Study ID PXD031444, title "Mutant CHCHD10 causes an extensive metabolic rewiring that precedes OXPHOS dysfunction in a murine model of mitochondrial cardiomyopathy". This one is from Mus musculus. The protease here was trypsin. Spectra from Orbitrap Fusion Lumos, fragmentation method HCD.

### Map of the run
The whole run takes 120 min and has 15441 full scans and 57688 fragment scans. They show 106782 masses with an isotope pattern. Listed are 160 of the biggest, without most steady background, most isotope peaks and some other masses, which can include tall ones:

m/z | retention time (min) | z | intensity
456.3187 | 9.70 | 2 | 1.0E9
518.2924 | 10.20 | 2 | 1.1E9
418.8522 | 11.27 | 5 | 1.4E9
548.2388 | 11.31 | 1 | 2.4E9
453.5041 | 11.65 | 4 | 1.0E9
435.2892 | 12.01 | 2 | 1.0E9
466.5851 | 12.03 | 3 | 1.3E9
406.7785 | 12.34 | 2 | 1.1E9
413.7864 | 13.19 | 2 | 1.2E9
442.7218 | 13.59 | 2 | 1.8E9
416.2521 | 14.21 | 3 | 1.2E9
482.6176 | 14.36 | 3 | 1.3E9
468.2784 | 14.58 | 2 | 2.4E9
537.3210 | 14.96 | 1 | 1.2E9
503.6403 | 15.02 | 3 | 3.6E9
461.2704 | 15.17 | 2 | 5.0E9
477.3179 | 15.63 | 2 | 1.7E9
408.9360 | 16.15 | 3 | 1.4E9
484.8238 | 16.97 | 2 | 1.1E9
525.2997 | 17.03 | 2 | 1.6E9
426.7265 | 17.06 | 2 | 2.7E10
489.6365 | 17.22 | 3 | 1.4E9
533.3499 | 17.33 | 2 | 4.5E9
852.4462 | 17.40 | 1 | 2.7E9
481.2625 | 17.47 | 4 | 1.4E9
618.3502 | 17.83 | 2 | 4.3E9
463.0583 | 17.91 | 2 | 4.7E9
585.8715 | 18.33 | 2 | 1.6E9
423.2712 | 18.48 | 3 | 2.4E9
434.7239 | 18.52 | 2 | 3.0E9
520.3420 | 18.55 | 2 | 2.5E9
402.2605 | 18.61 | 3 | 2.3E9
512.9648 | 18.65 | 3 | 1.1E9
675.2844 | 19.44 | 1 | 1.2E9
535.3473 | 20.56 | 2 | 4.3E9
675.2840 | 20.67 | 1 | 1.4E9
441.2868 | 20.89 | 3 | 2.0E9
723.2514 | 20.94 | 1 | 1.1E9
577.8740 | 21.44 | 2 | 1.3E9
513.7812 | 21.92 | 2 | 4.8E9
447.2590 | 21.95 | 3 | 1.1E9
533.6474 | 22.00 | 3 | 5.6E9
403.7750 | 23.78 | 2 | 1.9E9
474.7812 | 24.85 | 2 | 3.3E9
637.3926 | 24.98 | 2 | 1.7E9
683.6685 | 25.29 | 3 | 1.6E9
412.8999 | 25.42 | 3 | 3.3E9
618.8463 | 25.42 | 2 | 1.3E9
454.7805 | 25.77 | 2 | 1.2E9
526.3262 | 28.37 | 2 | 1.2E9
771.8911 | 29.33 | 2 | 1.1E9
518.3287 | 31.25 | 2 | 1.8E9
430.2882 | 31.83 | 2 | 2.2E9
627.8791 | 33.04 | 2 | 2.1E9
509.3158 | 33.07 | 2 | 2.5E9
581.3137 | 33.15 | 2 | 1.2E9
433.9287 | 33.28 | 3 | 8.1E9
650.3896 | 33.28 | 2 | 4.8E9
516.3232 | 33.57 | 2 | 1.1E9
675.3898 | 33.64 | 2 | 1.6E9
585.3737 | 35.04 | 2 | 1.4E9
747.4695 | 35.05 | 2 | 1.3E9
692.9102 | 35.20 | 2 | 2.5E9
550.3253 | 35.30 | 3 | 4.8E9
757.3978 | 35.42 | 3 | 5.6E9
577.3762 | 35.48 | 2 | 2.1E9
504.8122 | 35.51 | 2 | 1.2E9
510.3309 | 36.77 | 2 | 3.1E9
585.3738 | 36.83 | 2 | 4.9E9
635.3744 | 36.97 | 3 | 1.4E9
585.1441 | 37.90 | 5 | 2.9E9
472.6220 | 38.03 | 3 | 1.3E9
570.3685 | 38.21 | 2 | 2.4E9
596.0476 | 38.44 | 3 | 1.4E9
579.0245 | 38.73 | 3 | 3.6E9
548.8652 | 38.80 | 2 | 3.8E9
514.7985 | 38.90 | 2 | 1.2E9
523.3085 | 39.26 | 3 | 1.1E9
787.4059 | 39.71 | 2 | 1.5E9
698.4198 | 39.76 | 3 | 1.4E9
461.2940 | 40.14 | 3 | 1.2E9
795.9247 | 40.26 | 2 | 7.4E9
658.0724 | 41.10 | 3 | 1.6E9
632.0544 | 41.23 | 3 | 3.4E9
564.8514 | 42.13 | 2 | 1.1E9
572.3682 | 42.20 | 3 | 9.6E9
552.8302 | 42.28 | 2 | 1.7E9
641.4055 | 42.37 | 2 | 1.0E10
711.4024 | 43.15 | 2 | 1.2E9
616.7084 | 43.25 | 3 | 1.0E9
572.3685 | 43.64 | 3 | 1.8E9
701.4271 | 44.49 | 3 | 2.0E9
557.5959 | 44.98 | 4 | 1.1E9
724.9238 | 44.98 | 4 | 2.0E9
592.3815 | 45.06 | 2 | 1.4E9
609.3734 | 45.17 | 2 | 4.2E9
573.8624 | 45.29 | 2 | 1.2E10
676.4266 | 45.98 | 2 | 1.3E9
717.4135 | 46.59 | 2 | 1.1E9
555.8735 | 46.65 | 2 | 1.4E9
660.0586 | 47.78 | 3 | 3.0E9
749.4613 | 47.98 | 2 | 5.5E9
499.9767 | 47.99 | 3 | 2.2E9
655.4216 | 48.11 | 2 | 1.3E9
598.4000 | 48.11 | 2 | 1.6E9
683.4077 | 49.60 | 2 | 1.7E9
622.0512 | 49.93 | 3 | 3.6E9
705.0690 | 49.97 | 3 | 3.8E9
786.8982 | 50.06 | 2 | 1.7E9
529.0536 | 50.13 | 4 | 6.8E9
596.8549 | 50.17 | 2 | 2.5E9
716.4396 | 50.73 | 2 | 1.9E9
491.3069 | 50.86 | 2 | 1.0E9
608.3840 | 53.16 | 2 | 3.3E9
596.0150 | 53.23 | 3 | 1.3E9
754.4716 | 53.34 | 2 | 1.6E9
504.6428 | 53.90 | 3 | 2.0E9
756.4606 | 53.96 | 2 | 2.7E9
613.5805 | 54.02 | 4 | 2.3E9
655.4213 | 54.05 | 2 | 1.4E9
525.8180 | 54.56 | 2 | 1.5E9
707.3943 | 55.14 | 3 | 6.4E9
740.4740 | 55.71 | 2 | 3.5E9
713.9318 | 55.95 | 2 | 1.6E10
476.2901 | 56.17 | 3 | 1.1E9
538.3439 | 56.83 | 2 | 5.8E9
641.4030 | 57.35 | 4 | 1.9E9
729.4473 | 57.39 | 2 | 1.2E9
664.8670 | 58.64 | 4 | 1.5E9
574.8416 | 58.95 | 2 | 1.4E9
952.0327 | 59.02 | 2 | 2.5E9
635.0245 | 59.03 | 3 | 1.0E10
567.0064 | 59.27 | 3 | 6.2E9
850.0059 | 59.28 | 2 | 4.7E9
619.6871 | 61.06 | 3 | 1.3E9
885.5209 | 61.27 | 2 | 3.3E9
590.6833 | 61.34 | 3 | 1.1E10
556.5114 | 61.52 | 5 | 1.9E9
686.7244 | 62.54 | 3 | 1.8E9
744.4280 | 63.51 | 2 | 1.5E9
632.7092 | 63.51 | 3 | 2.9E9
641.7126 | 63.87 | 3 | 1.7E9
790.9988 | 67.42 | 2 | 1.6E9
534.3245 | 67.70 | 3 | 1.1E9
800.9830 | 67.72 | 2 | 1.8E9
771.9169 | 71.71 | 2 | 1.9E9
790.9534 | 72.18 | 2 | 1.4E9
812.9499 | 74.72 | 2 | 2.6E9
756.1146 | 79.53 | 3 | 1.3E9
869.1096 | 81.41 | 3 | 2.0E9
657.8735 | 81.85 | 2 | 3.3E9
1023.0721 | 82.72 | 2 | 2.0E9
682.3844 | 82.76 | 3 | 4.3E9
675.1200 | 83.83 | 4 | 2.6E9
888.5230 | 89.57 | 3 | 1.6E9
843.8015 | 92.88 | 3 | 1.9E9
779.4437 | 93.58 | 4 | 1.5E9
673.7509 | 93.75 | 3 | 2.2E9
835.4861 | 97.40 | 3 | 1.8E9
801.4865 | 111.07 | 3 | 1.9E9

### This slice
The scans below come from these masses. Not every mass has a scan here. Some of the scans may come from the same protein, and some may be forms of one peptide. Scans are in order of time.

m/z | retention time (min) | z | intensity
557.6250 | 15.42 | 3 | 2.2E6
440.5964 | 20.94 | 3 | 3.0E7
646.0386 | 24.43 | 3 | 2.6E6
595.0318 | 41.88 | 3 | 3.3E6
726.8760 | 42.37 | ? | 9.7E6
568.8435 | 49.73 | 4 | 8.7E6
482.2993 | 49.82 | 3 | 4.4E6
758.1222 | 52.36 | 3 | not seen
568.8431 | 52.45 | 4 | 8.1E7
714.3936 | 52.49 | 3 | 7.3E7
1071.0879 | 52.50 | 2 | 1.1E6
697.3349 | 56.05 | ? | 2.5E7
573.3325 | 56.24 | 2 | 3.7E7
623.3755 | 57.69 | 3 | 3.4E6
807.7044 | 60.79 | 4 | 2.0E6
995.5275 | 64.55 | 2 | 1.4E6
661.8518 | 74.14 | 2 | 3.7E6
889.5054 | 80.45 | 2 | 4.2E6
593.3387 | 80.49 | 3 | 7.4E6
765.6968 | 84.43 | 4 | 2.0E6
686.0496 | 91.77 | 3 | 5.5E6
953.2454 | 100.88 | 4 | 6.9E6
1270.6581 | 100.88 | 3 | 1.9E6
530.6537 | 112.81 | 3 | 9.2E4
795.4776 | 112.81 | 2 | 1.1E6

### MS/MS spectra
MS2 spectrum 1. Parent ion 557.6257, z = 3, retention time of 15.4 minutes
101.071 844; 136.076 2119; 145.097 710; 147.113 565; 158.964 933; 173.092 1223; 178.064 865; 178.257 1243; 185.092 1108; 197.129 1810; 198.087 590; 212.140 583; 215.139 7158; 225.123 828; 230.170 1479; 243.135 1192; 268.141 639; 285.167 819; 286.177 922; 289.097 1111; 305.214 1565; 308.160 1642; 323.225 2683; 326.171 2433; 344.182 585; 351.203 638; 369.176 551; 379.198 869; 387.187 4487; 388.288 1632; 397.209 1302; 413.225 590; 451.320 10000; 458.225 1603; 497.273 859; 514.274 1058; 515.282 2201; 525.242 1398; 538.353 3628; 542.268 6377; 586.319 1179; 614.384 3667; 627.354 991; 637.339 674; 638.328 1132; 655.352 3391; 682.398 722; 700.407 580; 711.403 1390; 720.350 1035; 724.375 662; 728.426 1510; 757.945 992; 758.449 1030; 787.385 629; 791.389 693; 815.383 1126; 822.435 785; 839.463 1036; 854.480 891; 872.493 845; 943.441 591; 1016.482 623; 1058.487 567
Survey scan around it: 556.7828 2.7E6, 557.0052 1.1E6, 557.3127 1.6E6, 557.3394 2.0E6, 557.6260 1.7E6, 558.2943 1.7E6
Sequence: QRQEIC[Carbamidomethyl]QNYK[TMTpro]
Posterior probability: 99%
Ions assigned:
101.071 → a1
136.076 → immonium Y
268.141 → b2-NH3
285.167 → b2
305.214 → cleaved tag
413.225 → b3
451.320 → y1
514.274 → a4
525.242 → b4-NH3
542.268 → b4
614.384 → y2
627.354 → a5
637.339 → b5-H2O
638.328 → b5-NH3
655.352 → b5
711.403 → y3-NH3
728.426 → y3
787.385 → a6
815.383 → b6
839.463 → y4-NH3
943.441 → b7

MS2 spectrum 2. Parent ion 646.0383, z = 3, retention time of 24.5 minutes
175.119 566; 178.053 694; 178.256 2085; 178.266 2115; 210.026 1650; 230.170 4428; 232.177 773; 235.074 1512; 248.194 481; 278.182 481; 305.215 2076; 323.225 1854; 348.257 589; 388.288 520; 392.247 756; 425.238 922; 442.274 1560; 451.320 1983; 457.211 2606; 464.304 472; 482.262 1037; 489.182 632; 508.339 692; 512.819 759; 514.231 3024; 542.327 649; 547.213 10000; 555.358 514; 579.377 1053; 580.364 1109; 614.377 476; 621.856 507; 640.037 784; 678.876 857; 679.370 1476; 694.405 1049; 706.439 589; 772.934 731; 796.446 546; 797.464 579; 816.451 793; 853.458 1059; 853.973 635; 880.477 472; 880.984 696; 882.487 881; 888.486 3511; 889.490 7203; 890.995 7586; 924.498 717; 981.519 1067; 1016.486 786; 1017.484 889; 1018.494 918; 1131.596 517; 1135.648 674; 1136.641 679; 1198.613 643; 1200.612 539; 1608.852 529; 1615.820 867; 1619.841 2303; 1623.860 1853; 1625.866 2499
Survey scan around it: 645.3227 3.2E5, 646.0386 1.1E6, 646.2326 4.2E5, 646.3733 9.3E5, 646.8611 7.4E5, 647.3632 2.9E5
Sequence: [TMTpro]-SMK[TMTpro]GAGTDEK[TMTpro]
Posterior probability: 90%
Ions assigned:
305.215 → cleaved tag
392.247 → b1
451.320 → y1
482.262 → y7-H2O 2+
542.327 → b5 2+
580.364 → y2
640.037 → prec-H2O 3+
678.876 → b8 2+
772.934 → y9 2+
796.446 → y4
853.458 → y5
924.498 → y6
981.519 → y7

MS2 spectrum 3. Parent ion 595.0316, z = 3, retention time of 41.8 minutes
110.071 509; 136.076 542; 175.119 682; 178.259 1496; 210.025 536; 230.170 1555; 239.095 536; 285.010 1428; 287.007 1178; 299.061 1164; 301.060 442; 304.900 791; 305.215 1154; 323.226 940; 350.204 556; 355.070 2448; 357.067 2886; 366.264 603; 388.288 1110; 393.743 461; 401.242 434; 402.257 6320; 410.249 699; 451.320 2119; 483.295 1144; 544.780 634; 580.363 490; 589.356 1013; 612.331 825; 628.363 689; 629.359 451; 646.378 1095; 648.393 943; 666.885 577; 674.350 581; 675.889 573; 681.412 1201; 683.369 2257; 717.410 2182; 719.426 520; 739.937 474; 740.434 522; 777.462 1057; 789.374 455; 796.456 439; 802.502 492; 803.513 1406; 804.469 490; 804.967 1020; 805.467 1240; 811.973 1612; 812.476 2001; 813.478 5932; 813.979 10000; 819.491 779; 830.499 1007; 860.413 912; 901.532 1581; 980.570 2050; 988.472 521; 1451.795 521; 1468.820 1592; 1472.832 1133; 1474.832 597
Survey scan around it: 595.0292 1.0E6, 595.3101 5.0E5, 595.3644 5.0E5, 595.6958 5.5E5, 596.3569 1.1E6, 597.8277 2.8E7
Sequence: RK[TMTpro]VDWLTEK[TMTpro]
Posterior probability: 98%
Ions assigned:
305.215 → cleaved tag
393.743 → b4-NH3 2+
402.257 → b4 2+
451.320 → y1
580.363 → y2
589.356 → prec-NH3 3+
666.885 → b8 2+
681.412 → y3
777.462 → y4-NH3
803.513 → b4
980.570 → y5

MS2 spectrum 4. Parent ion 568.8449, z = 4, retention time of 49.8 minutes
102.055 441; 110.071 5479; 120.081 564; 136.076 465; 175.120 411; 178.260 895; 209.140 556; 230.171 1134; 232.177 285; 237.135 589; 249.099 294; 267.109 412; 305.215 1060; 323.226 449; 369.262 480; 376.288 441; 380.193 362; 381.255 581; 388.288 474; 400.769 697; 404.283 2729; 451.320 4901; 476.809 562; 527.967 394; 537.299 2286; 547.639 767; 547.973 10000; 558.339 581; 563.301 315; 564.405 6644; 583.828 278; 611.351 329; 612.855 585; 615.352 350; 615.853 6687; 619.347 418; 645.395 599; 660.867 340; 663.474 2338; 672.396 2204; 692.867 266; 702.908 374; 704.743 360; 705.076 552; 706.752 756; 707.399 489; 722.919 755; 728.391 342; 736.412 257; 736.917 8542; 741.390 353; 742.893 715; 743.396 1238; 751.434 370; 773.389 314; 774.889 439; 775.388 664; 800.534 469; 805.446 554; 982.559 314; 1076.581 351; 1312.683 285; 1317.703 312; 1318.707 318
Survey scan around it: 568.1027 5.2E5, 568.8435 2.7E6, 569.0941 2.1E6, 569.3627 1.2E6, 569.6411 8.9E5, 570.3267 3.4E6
Sequence: [TMTpro]-K[TMTpro]TNYDIEHVIK[TMTpro]
Posterior probability: 99%
Ions assigned:
102.055 → immonium E
110.071 → immonium H
136.076 → immonium Y
209.140 → int HV-CO
237.135 → int HV
249.099 → int EH-H2O
267.109 → int EH
305.215 → cleaved tag
369.262 → b1 2+
380.193 → int IEH
400.769 → y4 2+
451.320 → y1
476.809 → b3 2+
537.299 → b8 3+
558.339 → b4 2+
564.405 → y2
615.853 → b5 2+
663.474 → y3
672.396 → b6 2+
736.917 → b7 2+
800.534 → y4
805.446 → b8 2+

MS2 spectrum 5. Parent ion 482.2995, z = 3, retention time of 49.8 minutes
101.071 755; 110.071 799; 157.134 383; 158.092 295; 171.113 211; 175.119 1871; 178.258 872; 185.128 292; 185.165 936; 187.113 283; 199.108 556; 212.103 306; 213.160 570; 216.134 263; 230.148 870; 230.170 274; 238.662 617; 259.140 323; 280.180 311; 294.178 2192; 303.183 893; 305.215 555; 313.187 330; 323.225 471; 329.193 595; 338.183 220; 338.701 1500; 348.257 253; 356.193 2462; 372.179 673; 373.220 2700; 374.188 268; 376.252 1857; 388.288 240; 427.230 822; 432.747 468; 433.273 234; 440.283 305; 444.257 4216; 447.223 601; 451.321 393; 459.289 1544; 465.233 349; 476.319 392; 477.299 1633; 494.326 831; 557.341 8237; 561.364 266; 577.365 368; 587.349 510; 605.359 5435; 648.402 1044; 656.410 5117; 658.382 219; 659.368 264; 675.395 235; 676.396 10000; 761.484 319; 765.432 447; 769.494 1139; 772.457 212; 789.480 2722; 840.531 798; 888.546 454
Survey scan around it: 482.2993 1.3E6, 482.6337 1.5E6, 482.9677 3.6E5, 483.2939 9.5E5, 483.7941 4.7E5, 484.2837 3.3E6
Sequence: [TMTpro]-ATQALVLAPTR
Posterior probability: 99%
Ions assigned:
101.071 → immonium Q
157.134 → int AL-CO
158.092 → y1-NH3
171.113 → int PT-CO
175.119 → y1
185.128 → int AL
185.165 → int LV-CO
187.113 → y3 2+
199.108 → int PT
213.160 → int LV
259.140 → y2-NH3
305.215 → cleaved tag
313.187 → int QAL
348.257 → a1
356.193 → y3-NH3
373.220 → y3
376.252 → b1
427.230 → y4-NH3
444.257 → y4
459.289 → b2-H2O
477.299 → b2
557.341 → y5
577.365 → a3
587.349 → b3-H2O
605.359 → b3
648.402 → a4
656.410 → y6
658.382 → b4-H2O
659.368 → b4-NH3
676.396 → b4
761.484 → a5
769.494 → y7
772.457 → b5-NH3
789.480 → b5
840.531 → y8
888.546 → b6

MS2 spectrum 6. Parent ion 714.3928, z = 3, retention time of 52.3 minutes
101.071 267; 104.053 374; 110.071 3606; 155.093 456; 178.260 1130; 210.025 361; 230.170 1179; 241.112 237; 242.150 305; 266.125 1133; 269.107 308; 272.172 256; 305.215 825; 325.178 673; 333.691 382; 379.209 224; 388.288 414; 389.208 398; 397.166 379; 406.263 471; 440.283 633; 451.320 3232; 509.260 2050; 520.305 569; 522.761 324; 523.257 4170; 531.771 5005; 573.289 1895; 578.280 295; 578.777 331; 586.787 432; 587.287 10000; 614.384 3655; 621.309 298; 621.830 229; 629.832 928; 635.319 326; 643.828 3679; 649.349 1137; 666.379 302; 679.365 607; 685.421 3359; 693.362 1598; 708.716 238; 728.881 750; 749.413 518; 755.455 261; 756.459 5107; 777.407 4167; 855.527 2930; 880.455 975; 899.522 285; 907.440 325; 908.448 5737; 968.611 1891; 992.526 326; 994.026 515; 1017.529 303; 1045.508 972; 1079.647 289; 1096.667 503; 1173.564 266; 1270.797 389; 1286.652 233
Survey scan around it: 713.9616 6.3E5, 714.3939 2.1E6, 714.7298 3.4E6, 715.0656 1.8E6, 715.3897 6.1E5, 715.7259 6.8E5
Sequence: [TMTpro]-TNEQMHQLVAAYK[TMTpro]
Posterior probability: 99%
Ions assigned:
101.071 → immonium Q
104.053 → immonium M
110.071 → immonium H
241.112 → int MH-CO
242.150 → int QL
266.125 → int HQ
269.107 → int MH
305.215 → cleaved tag
379.209 → int HQL
397.166 → int QMH
406.263 → b1
451.320 → y1
520.305 → b2
523.257 → b6 2+
578.280 → b7-H2O 2+
578.777 → b7-NH3 2+
587.287 → b7 2+
614.384 → y2
635.319 → b8-NH3 2+
643.828 → b8 2+
649.349 → b3
685.421 → y3
693.362 → b9 2+
708.716 → prec-NH3 3+
728.881 → b10 2+
749.413 → a4
756.459 → y4
777.407 → b4
855.527 → y5
880.455 → a5
908.448 → b5
968.611 → y6
1045.508 → b6
1079.647 → y7-NH3
1096.667 → y7
1173.564 → b7
1286.652 → b8

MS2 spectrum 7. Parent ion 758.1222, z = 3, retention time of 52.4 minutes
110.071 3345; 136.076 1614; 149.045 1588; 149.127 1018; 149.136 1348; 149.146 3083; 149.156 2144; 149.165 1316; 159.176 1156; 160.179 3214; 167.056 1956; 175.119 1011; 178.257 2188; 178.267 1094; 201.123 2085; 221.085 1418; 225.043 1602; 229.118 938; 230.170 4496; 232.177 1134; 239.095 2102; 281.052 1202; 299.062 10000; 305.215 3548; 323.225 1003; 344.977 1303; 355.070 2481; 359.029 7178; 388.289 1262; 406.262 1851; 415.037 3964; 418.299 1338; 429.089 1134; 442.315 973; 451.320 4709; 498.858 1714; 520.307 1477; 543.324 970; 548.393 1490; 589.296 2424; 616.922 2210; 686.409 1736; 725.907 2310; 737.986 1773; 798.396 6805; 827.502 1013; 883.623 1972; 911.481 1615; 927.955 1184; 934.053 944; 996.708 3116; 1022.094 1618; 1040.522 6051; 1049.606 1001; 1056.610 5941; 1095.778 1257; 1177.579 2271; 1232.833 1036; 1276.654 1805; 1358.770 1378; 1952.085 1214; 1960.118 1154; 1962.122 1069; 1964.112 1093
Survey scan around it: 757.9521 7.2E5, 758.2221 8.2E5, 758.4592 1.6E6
Sequence: [TMTpro]-TNYDIEHVIK[TMTpro]K[TMTpro]
Posterior probability: 99%
Ions assigned:
110.071 → immonium H
136.076 → immonium Y
305.215 → cleaved tag
406.262 → b1
442.315 → y2 2+
451.320 → y1
498.858 → y3 2+
520.307 → b2
548.393 → y4 2+
589.296 → b7 2+
616.922 → y5 2+
737.986 → y7 2+
798.396 → b4
883.623 → y2
911.481 → b5
934.053 → y10 2+
996.708 → y3
1040.522 → b6
1095.778 → y4
1177.579 → b7
1232.833 → y5
1276.654 → b8

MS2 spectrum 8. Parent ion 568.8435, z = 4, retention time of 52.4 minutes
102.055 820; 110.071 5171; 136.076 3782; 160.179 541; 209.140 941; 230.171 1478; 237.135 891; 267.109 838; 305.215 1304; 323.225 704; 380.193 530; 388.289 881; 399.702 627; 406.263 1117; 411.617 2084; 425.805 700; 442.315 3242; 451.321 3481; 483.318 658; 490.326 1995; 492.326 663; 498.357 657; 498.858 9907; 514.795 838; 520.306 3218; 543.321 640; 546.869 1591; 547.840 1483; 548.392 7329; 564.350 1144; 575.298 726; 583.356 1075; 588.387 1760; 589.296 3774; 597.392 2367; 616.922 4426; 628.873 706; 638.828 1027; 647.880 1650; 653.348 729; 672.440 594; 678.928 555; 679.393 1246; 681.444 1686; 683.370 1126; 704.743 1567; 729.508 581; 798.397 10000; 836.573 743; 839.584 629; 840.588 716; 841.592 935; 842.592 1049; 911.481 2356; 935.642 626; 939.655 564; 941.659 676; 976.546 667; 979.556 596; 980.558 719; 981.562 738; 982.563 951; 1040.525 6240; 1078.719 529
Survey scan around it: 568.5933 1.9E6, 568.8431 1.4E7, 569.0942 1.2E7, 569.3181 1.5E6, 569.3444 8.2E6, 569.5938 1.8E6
The same neutral mass as scan 7, at another charge and at about the same time. Recurring here: scan 7's b5, b6, b7 2+, y1, y2 2+, y3 2+, y4 2+ and y5 2+.
Sequence: [TMTpro]-TNYDIEHVIK[TMTpro]K[TMTpro]
Posterior probability: 99%
Ions assigned:
102.055 → immonium E
110.071 → immonium H
136.076 → immonium Y
209.140 → int HV-CO
237.135 → int HV
267.109 → int EH
305.215 → cleaved tag
380.193 → int IEH
406.263 → b1
411.617 → y5 3+
442.315 → y2 2+
451.321 → y1
492.326 → y7 3+
498.858 → y3 2+
520.306 → b2
548.392 → y4 2+
589.296 → b7 2+
616.922 → y5 2+
638.828 → b8 2+
672.440 → y6-H2O 2+
681.444 → y6 2+
683.370 → b3
798.397 → b4
911.481 → b5
1040.525 → b6

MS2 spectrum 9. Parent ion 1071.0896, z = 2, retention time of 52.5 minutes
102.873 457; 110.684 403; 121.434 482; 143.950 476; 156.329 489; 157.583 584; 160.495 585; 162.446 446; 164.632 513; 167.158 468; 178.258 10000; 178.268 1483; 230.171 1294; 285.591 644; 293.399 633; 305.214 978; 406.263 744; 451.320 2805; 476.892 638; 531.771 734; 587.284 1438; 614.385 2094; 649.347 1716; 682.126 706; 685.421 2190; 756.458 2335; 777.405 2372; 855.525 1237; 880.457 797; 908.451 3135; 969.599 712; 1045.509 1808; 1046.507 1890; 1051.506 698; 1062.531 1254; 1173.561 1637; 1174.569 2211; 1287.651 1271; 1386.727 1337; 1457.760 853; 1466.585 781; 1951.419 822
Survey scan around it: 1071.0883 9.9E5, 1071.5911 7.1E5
The same neutral mass as scan 6, at another charge and at about the same time. Recurring here: that scan's b6, b7, b7 2+, y1, y2, y3, y4 and y5.
Sequence: [TMTpro]-TNEQMHQLVAAYK[TMTpro]
Posterior probability: 99%
Ions assigned:
305.214 → cleaved tag
406.263 → b1
451.320 → y1
587.284 → b7 2+
614.385 → y2
649.347 → b3
685.421 → y3
756.458 → y4
777.405 → b4
855.525 → y5
880.457 → a5
908.451 → b5
1045.509 → b6
1046.507 → b6 M+1
1173.561 → b7
1174.569 → b7 M+1

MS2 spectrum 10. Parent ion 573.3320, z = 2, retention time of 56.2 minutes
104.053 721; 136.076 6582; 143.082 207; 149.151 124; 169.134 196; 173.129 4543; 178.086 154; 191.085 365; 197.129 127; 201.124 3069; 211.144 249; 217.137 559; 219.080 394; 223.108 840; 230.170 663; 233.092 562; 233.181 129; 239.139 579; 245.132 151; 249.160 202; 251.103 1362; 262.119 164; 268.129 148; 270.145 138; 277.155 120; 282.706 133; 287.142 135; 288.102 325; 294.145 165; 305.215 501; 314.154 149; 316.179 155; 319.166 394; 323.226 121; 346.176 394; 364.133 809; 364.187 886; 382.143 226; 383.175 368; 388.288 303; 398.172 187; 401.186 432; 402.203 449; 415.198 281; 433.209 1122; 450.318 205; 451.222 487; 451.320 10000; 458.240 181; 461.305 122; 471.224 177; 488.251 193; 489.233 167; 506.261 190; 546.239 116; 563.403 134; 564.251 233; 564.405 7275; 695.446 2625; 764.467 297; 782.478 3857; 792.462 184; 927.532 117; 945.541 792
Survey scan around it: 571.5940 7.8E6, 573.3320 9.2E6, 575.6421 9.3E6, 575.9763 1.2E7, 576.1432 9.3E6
Sequence: SLYSMIK[TMTpro]
Posterior probability: 98%
Ions assigned:
104.053 → immonium M
136.076 → immonium Y
173.129 → a2
191.085 → int SM-CO
201.124 → b2
217.137 → int MI-CO
219.080 → int SM
223.108 → int YS-CO
233.092 → int YS-H2O
245.132 → int MI
249.160 → int LY-CO
251.103 → int YS
277.155 → int LY
305.215 → cleaved tag
346.176 → b3-H2O
364.133 → int YSM-H2O
364.187 → b3
382.143 → int YSM
433.209 → b4-H2O
451.222 → b4
451.320 → y1
564.251 → b5-H2O
564.405 → y2
695.446 → y3
764.467 → y4-H2O
782.478 → y4
927.532 → y5-H2O
945.541 → y5

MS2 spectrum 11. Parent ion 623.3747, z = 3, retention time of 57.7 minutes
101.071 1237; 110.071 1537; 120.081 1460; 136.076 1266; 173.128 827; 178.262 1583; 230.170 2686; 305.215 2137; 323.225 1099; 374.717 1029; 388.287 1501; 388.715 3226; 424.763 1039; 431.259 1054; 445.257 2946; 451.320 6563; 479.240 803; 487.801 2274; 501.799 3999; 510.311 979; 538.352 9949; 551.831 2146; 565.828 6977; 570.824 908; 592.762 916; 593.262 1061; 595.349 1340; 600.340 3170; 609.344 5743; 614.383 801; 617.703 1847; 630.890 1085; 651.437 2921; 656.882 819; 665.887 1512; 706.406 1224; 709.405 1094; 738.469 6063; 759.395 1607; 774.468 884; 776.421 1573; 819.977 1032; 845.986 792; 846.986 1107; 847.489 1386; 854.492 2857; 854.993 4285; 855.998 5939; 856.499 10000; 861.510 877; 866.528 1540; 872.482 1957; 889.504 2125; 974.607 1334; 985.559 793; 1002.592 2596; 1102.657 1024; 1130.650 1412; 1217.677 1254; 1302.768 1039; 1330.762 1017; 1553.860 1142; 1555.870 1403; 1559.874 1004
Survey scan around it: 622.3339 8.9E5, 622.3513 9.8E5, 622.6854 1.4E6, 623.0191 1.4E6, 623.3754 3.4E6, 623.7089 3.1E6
Sequence: [TMTpro]-RGEELLQSLSK[TMTpro]
Posterior probability: 99%
Ions assigned:
101.071 → immonium Q
305.215 → cleaved tag
388.715 → b4 2+
424.763 → y5-H2O 2+
445.257 → b5 2+
451.320 → y1
501.799 → b6 2+
538.352 → y2
565.828 → b7 2+
600.340 → b8-H2O 2+
609.344 → b8 2+
617.703 → prec-NH3 3+
651.437 → y3
656.882 → b9-H2O 2+
665.887 → b9 2+
709.405 → b10 2+
738.469 → y4
759.395 → b4-NH3
776.421 → b4
861.510 → a5
866.528 → y5
872.482 → b5-NH3
889.504 → b5
985.559 → b6-NH3
1002.592 → b6
1102.657 → a7
1130.650 → b7
1217.677 → b8
1302.768 → a9
1330.762 → b9

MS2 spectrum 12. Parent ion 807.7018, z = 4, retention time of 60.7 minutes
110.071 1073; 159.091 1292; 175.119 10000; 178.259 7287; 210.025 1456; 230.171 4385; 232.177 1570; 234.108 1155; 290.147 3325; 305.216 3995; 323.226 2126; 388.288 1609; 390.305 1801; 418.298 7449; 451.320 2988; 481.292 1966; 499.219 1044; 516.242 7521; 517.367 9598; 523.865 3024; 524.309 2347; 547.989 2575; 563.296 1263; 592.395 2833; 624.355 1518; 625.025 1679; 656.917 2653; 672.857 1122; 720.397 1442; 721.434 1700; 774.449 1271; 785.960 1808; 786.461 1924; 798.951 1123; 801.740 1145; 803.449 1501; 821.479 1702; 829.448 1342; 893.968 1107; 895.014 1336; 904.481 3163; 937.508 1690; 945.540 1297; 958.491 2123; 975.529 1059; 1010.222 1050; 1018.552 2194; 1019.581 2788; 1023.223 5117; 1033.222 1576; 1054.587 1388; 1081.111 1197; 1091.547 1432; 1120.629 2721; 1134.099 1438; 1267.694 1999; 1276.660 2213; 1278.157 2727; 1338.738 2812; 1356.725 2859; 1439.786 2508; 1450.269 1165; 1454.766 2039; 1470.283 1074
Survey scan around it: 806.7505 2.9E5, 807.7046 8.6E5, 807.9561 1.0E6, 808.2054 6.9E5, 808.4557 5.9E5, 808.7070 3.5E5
Sequence: [TMTpro]-LVPK[TMTpro]HEEEAFTAFTAK[TMTpro]PEDR
Posterior probability: 99%
Ions assigned:
110.071 → immonium H
175.119 → y1
290.147 → y2
305.216 → cleaved tag
390.305 → a1
418.298 → b1
481.292 → b7 3+
499.219 → y4-NH3
516.242 → y4
517.367 → b2
523.865 → b4 2+
524.309 → b8 3+
547.989 → b9 3+
592.395 → b5 2+
656.917 → b6 2+
720.397 → y10 2+
721.434 → b7 2+
785.960 → b8 2+
786.461 → b8 2+ M+1
803.449 → prec-NH3 4+
821.479 → b9 2+
829.448 → y12 2+
893.968 → y13 2+
895.014 → b10 2+
904.481 → y18 3+
937.508 → y19 3+
945.540 → b11 2+
958.491 → y14 2+
1019.581 → y6
1054.587 → b13 2+
1091.547 → y16 2+
1120.629 → y7
1267.694 → y8
1338.738 → y9
1439.786 → y10

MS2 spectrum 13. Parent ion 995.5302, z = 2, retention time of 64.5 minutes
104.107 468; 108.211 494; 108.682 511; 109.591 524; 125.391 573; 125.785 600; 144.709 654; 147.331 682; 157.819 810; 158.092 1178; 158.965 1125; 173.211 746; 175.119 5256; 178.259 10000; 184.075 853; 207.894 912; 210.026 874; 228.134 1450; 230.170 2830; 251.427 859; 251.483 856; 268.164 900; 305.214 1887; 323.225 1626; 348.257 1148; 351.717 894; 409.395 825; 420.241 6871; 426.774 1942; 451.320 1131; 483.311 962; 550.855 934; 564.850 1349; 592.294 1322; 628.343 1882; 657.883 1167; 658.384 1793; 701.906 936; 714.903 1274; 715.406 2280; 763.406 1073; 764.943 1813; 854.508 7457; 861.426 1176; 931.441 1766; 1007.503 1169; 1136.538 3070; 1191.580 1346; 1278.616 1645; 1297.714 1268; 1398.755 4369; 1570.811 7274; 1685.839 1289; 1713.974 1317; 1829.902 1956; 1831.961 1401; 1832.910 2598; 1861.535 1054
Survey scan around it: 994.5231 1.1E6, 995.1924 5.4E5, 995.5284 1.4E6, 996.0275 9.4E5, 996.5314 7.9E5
Sequence: [TMTpro]-N[Deamidated]GDTSVQEPLLNLER
Posterior probability: 70%
Ions assigned:
158.092 → y1-NH3
175.119 → y1
305.214 → cleaved tag
420.241 → b1
592.294 → b3
854.508 → y7
861.426 → b6-H2O
1007.503 → b7
1136.538 → b8
1297.714 → y11
1398.755 → y12
1570.811 → y14

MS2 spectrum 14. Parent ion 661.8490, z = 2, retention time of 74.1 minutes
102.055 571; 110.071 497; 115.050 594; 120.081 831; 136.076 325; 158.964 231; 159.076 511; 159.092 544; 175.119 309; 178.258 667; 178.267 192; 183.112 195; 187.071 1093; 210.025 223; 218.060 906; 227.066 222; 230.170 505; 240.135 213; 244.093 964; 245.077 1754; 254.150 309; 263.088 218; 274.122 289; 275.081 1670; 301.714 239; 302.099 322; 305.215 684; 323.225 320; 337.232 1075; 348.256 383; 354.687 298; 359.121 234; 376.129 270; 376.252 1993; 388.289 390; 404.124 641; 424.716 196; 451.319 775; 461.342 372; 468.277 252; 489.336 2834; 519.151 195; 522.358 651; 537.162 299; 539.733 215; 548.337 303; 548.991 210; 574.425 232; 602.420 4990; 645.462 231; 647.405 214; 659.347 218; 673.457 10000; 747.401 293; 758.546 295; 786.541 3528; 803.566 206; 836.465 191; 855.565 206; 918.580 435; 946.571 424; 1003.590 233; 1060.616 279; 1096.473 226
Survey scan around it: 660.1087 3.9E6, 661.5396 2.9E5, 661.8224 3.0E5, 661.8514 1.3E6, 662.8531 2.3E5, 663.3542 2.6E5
Sequence: [TMTpro]-ALLALC[Carbamidomethyl]GGED
Posterior probability: 99%
Ions assigned:
102.055 → immonium E
115.050 → int GG
159.076 → int GE-CO
187.071 → int GE
218.060 → int C[Carbamidomethyl]G
244.093 → int GGE
245.077 → y2-H2O
263.088 → y2
274.122 → int LC[Carbamidomethyl]
275.081 → int C[Carbamidomethyl]GG
302.099 → y3-H2O
305.215 → cleaved tag
348.256 → a1
359.121 → y4-H2O
376.252 → b1
404.124 → int C[Carbamidomethyl]GGE
461.342 → a2
489.336 → b2
519.151 → y5-H2O
537.162 → y5
574.425 → a3
602.420 → b3
645.462 → a4
673.457 → b4
758.546 → a5
786.541 → b5
918.580 → a6
946.571 → b6
1003.590 → b7
1060.616 → b8

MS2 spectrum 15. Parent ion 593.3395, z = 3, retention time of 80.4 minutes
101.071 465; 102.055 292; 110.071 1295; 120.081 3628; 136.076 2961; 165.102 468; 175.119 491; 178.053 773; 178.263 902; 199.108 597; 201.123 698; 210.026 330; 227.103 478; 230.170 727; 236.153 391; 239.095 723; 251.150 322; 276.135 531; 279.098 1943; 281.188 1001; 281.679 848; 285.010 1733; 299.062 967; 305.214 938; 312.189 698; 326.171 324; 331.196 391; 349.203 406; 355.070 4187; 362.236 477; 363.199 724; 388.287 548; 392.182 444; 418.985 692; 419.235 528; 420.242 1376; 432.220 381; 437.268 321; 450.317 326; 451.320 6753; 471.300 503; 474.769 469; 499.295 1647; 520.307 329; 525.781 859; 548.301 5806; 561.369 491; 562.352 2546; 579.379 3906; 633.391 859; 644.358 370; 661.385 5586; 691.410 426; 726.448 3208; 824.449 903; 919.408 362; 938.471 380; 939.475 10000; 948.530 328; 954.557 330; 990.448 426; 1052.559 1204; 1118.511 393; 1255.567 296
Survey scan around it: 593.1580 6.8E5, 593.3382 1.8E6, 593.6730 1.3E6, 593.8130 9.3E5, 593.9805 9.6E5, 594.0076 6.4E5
Sequence: [TMTpro]-DQIYDIFQK[TMTpro]
Posterior probability: 99%
Ions assigned:
101.071 → immonium Q
120.081 → immonium F
136.076 → immonium Y
276.135 → int FQ
279.098 → int YD
281.679 → y2-NH3 2+
305.214 → cleaved tag
392.182 → int IYD
420.242 → b1
451.320 → y1
520.307 → a2
548.301 → b2
561.369 → y2-H2O
562.352 → y2-NH3
579.379 → y2
633.391 → a3
644.358 → b3-NH3
661.385 → b3
726.448 → y3
824.449 → b4
939.475 → b5
954.557 → y5
1052.559 → b6

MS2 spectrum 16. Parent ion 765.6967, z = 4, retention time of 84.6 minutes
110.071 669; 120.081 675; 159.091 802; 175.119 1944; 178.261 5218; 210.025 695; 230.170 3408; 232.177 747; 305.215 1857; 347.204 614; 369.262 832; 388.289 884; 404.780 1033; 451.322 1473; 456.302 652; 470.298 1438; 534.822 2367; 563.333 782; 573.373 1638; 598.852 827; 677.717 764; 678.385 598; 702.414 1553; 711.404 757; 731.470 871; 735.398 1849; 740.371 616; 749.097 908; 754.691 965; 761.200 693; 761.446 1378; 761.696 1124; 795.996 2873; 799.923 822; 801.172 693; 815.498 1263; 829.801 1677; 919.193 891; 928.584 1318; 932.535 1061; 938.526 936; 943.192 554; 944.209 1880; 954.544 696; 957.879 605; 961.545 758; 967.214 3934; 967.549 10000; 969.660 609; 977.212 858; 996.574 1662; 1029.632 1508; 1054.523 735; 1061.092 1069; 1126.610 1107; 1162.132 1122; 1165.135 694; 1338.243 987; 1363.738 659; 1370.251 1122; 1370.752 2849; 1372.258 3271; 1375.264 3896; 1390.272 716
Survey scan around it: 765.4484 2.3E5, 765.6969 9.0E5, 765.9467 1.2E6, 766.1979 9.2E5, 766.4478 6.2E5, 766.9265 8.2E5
Sequence: [TMTpro]-K[TMTpro]AMEGAGTDEK[TMTpro]TLIEILATR
Posterior probability: 99%
Ions assigned:
175.119 → y1
305.215 → cleaved tag
347.204 → y3
369.262 → b1 2+
404.780 → b2 2+
470.298 → b3 2+
534.822 → b4 2+
563.333 → b5 2+
573.373 → y5
598.852 → b6 2+
677.717 → b11 3+
702.414 → y6
711.404 → b12 3+
731.470 → y10 2+
735.398 → b9 2+
749.097 → b13 3+
761.200 → prec-H2O 4+
761.446 → prec-NH3 4+
761.696 → prec-NH3 4+ M+1
795.996 → y11 2+
799.923 → b10 2+
815.498 → y7
829.801 → b15 3+
928.584 → y8
932.535 → y14 2+
996.574 → y16 2+
1029.632 → y9
1061.092 → y17 2+
1126.610 → y18 2+
1162.132 → y19 2+

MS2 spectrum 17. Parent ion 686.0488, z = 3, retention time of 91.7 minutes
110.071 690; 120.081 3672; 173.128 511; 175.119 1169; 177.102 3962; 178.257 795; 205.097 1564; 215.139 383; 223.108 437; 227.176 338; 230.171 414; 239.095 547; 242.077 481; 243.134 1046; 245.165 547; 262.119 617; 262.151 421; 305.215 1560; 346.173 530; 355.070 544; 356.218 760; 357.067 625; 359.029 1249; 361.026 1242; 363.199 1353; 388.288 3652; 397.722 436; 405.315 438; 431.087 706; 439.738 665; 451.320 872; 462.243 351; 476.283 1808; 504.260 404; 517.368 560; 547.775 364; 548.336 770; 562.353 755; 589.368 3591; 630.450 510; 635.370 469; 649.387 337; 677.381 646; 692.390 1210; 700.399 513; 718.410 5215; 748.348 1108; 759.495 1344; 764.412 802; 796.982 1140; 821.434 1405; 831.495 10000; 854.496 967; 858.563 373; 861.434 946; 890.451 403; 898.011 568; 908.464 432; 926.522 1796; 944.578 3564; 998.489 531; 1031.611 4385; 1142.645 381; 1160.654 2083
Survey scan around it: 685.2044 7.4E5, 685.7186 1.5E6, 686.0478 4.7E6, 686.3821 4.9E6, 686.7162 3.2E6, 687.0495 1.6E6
Sequence: GFGSDK[TMTpro]ESILELITSR
Posterior probability: 99%
Ions assigned:
120.081 → immonium F
175.119 → y1
177.102 → a2
205.097 → b2
215.139 → int IT
227.176 → int IL
243.134 → int LE
262.119 → b3
262.151 → y2
305.215 → cleaved tag
346.173 → y3-NH3
356.218 → int ILE
363.199 → y3
439.738 → b6-H2O 2+
476.283 → y4
504.260 → b7-H2O 2+
547.775 → b8-H2O 2+
548.336 → int DK[TMTpro]
562.353 → int K[TMTpro]E
589.368 → y5
635.370 → int SDK[TMTpro]
649.387 → int K[TMTpro]ES
677.381 → int DK[TMTpro]E
692.390 → int GSDK[TMTpro]
700.399 → y6-H2O
718.410 → y6
764.412 → int SDK[TMTpro]E
796.982 → y11 2+
831.495 → y7
854.496 → y12 2+
926.522 → y14 2+
944.578 → y8
1031.611 → y9
1142.645 → y10-H2O
1160.654 → y10

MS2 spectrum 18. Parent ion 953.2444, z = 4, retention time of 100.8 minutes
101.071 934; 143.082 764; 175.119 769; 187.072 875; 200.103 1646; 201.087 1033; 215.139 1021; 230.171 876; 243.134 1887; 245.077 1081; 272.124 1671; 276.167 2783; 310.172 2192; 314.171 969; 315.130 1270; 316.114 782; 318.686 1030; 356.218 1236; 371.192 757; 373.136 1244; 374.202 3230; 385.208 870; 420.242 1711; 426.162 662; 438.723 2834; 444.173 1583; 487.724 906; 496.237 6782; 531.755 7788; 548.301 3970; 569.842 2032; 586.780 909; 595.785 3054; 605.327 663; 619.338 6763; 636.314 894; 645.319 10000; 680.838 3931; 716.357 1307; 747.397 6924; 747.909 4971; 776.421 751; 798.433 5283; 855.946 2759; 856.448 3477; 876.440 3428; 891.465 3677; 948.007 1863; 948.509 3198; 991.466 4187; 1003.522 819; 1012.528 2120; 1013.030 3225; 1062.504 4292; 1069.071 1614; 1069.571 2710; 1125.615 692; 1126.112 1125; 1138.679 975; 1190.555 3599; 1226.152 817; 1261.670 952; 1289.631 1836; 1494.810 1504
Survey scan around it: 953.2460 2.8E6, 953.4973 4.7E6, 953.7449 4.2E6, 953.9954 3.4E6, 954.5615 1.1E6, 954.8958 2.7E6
Sequence: [TMTpro]-DQAQEDAQVAAEILEIADTPSGDK[TMTpro]TSLETR
Posterior probability: 99%
Ions assigned:
101.071 → immonium Q
143.082 → int AA
175.119 → y1
187.072 → int DA
200.103 → int QA
201.087 → int AE
215.139 → int EI-CO
243.134 → int EI
245.077 → int ED
272.124 → int AAE
276.167 → y2
314.171 → int AEI
315.130 → int DAQ
316.114 → int EDA
356.218 → int EIL
371.192 → int VAAE
373.136 → int QED
385.208 → int AAEI
420.242 → b1
444.173 → int AQED
548.301 → b2
569.842 → y7 2+
605.327 → y5
619.338 → b3
747.397 → b4
747.909 → y11 2+
798.433 → y12 2+
855.946 → y13 2+
856.448 → y13 2+ M+1
876.440 → b5
891.465 → y14 2+
948.007 → y15 2+
948.509 → y15 2+ M+1
991.466 → b6
1003.522 → y16-H2O 2+
1012.528 → y16 2+
1013.030 → y16 2+ M+1
1062.504 → b7
1069.071 → y17 2+
1069.571 → y17 2+ M+1
1125.615 → y18 2+
1126.112 → y18 2+ M+1
1138.679 → y7
1190.555 → b8
1289.631 → b9
1494.810 → y11

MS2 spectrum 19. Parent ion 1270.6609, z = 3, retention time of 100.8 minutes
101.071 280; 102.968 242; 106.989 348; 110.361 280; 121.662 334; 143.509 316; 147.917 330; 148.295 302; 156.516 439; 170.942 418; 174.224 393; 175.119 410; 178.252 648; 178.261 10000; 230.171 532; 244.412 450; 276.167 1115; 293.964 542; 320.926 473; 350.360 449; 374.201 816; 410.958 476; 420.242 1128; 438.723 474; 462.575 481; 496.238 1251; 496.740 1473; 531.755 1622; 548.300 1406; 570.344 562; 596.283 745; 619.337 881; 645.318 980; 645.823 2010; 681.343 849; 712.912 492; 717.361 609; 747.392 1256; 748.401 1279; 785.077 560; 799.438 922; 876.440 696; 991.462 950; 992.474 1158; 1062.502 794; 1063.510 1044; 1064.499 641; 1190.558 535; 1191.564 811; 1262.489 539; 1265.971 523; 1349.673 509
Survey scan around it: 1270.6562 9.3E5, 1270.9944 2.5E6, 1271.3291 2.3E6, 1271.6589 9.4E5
The same neutral mass as scan 18, at another charge and at about the same time. Shared peaks include scan 18's b3, b4, b5, b6, b7, b8, y1 and y2.
Sequence: [TMTpro]-DQAQEDAQVAAEILEIADTPSGDK[TMTpro]TSLETR
Posterior probability: 90%
Ions assigned:
101.071 → immonium Q
175.119 → y1
276.167 → y2
420.242 → b1
548.300 → b2
619.337 → b3
747.392 → b4
876.440 → b5
991.462 → b6
1062.502 → b7
1063.510 → b7 M+1
1190.558 → b8

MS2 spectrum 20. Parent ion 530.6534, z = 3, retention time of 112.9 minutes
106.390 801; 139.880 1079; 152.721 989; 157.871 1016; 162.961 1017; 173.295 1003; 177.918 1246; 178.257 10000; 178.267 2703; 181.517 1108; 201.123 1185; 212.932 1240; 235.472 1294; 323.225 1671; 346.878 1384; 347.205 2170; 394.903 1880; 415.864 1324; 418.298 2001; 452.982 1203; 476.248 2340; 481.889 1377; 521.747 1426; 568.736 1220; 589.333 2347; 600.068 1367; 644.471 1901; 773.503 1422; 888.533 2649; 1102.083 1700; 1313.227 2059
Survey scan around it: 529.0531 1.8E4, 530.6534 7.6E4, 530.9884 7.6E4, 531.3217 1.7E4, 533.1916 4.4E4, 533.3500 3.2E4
Sequence: [TMTpro]-IIIEDLLEATR
Posterior probability: 99%
Ions assigned:
347.205 → y3
418.298 → b1
476.248 → y4
589.333 → y5
644.471 → b3
773.503 → b4
888.533 → b5

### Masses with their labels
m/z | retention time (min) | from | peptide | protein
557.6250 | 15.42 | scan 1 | QRQEIC[Carbamidomethyl]QNYK[TMTpro] | Anxa6
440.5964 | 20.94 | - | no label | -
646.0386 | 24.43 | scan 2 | [TMTpro]-SMK[TMTpro]GAGTDEK[TMTpro] | Anxa6
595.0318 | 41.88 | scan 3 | RK[TMTpro]VDWLTEK[TMTpro] | Eif4a1 (or a close relative)
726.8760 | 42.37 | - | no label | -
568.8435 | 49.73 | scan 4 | [TMTpro]-K[TMTpro]TNYDIEHVIK[TMTpro] | Anxa6
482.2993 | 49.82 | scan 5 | [TMTpro]-ATQALVLAPTR | Eif4a1
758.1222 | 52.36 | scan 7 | [TMTpro]-TNYDIEHVIK[TMTpro]K[TMTpro] | Anxa6
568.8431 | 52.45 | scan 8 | [TMTpro]-TNYDIEHVIK[TMTpro]K[TMTpro] | Anxa6
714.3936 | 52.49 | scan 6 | [TMTpro]-TNEQMHQLVAAYK[TMTpro] | Anxa6
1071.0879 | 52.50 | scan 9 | [TMTpro]-TNEQMHQLVAAYK[TMTpro] | Anxa6
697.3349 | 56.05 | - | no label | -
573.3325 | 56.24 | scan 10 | SLYSMIK[TMTpro] | Anxa6 (or a close relative)
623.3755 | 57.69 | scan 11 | [TMTpro]-RGEELLQSLSK[TMTpro] | Gcn1
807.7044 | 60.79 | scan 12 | [TMTpro]-LVPK[TMTpro]HEEEAFTAFTAK[TMTpro]PEDR | Mrps34
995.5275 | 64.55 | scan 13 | [TMTpro]-N[Deamidated]GDTSVQEPLLNLER (uncertain) | Mrps34, if the peptide is right
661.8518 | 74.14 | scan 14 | [TMTpro]-ALLALC[Carbamidomethyl]GGED | Anxa6
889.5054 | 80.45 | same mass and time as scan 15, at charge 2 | [TMTpro]-DQIYDIFQK[TMTpro] | Eif4a1
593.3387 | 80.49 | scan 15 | [TMTpro]-DQIYDIFQK[TMTpro] | Eif4a1
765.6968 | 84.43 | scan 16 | [TMTpro]-K[TMTpro]AMEGAGTDEK[TMTpro]TLIEILATR | Anxa6
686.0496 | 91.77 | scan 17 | GFGSDK[TMTpro]ESILELITSR | Anxa6
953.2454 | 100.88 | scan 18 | [TMTpro]-DQAQEDAQVAAEILEIADTPSGDK[TMTpro]TSLETR | Anxa6
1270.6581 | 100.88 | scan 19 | [TMTpro]-DQAQEDAQVAAEILEIADTPSGDK[TMTpro]TSLETR | Anxa6
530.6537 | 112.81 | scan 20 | [TMTpro]-IIIEDLLEATR | Gcn1
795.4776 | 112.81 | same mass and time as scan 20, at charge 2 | [TMTpro]-IIIEDLLEATR | Gcn1

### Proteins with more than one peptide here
- Scans 1, 2, 4, 6, 7, 8, 9, 10, 14, 16, 17, 18 and 19: 10 peptides of Annexin A6 (Anxa6, P14824). These scans cover residues 35-50, 54-63, 123-135, 300-306, 446-465, 517-546, 569-580, 611-620 and 664-673 of its 673 residues. 1 of the peptides could also come from a close relative.
- Scans 3, 5 and 15: 3 peptides of Eukaryotic initiation factor 4A-I (Eif4a1, P60843). These scans cover residues 100-110, 194-202 and 283-291 of its 406 residues. 1 of the peptides could also come from a close relative.
- Scans 11 and 20: 2 peptides of Stalled ribosome sensor GCN1 (Gcn1, E9PVA8). These scans cover residues 2151-2161 and 2624-2634 of its 2671 residues.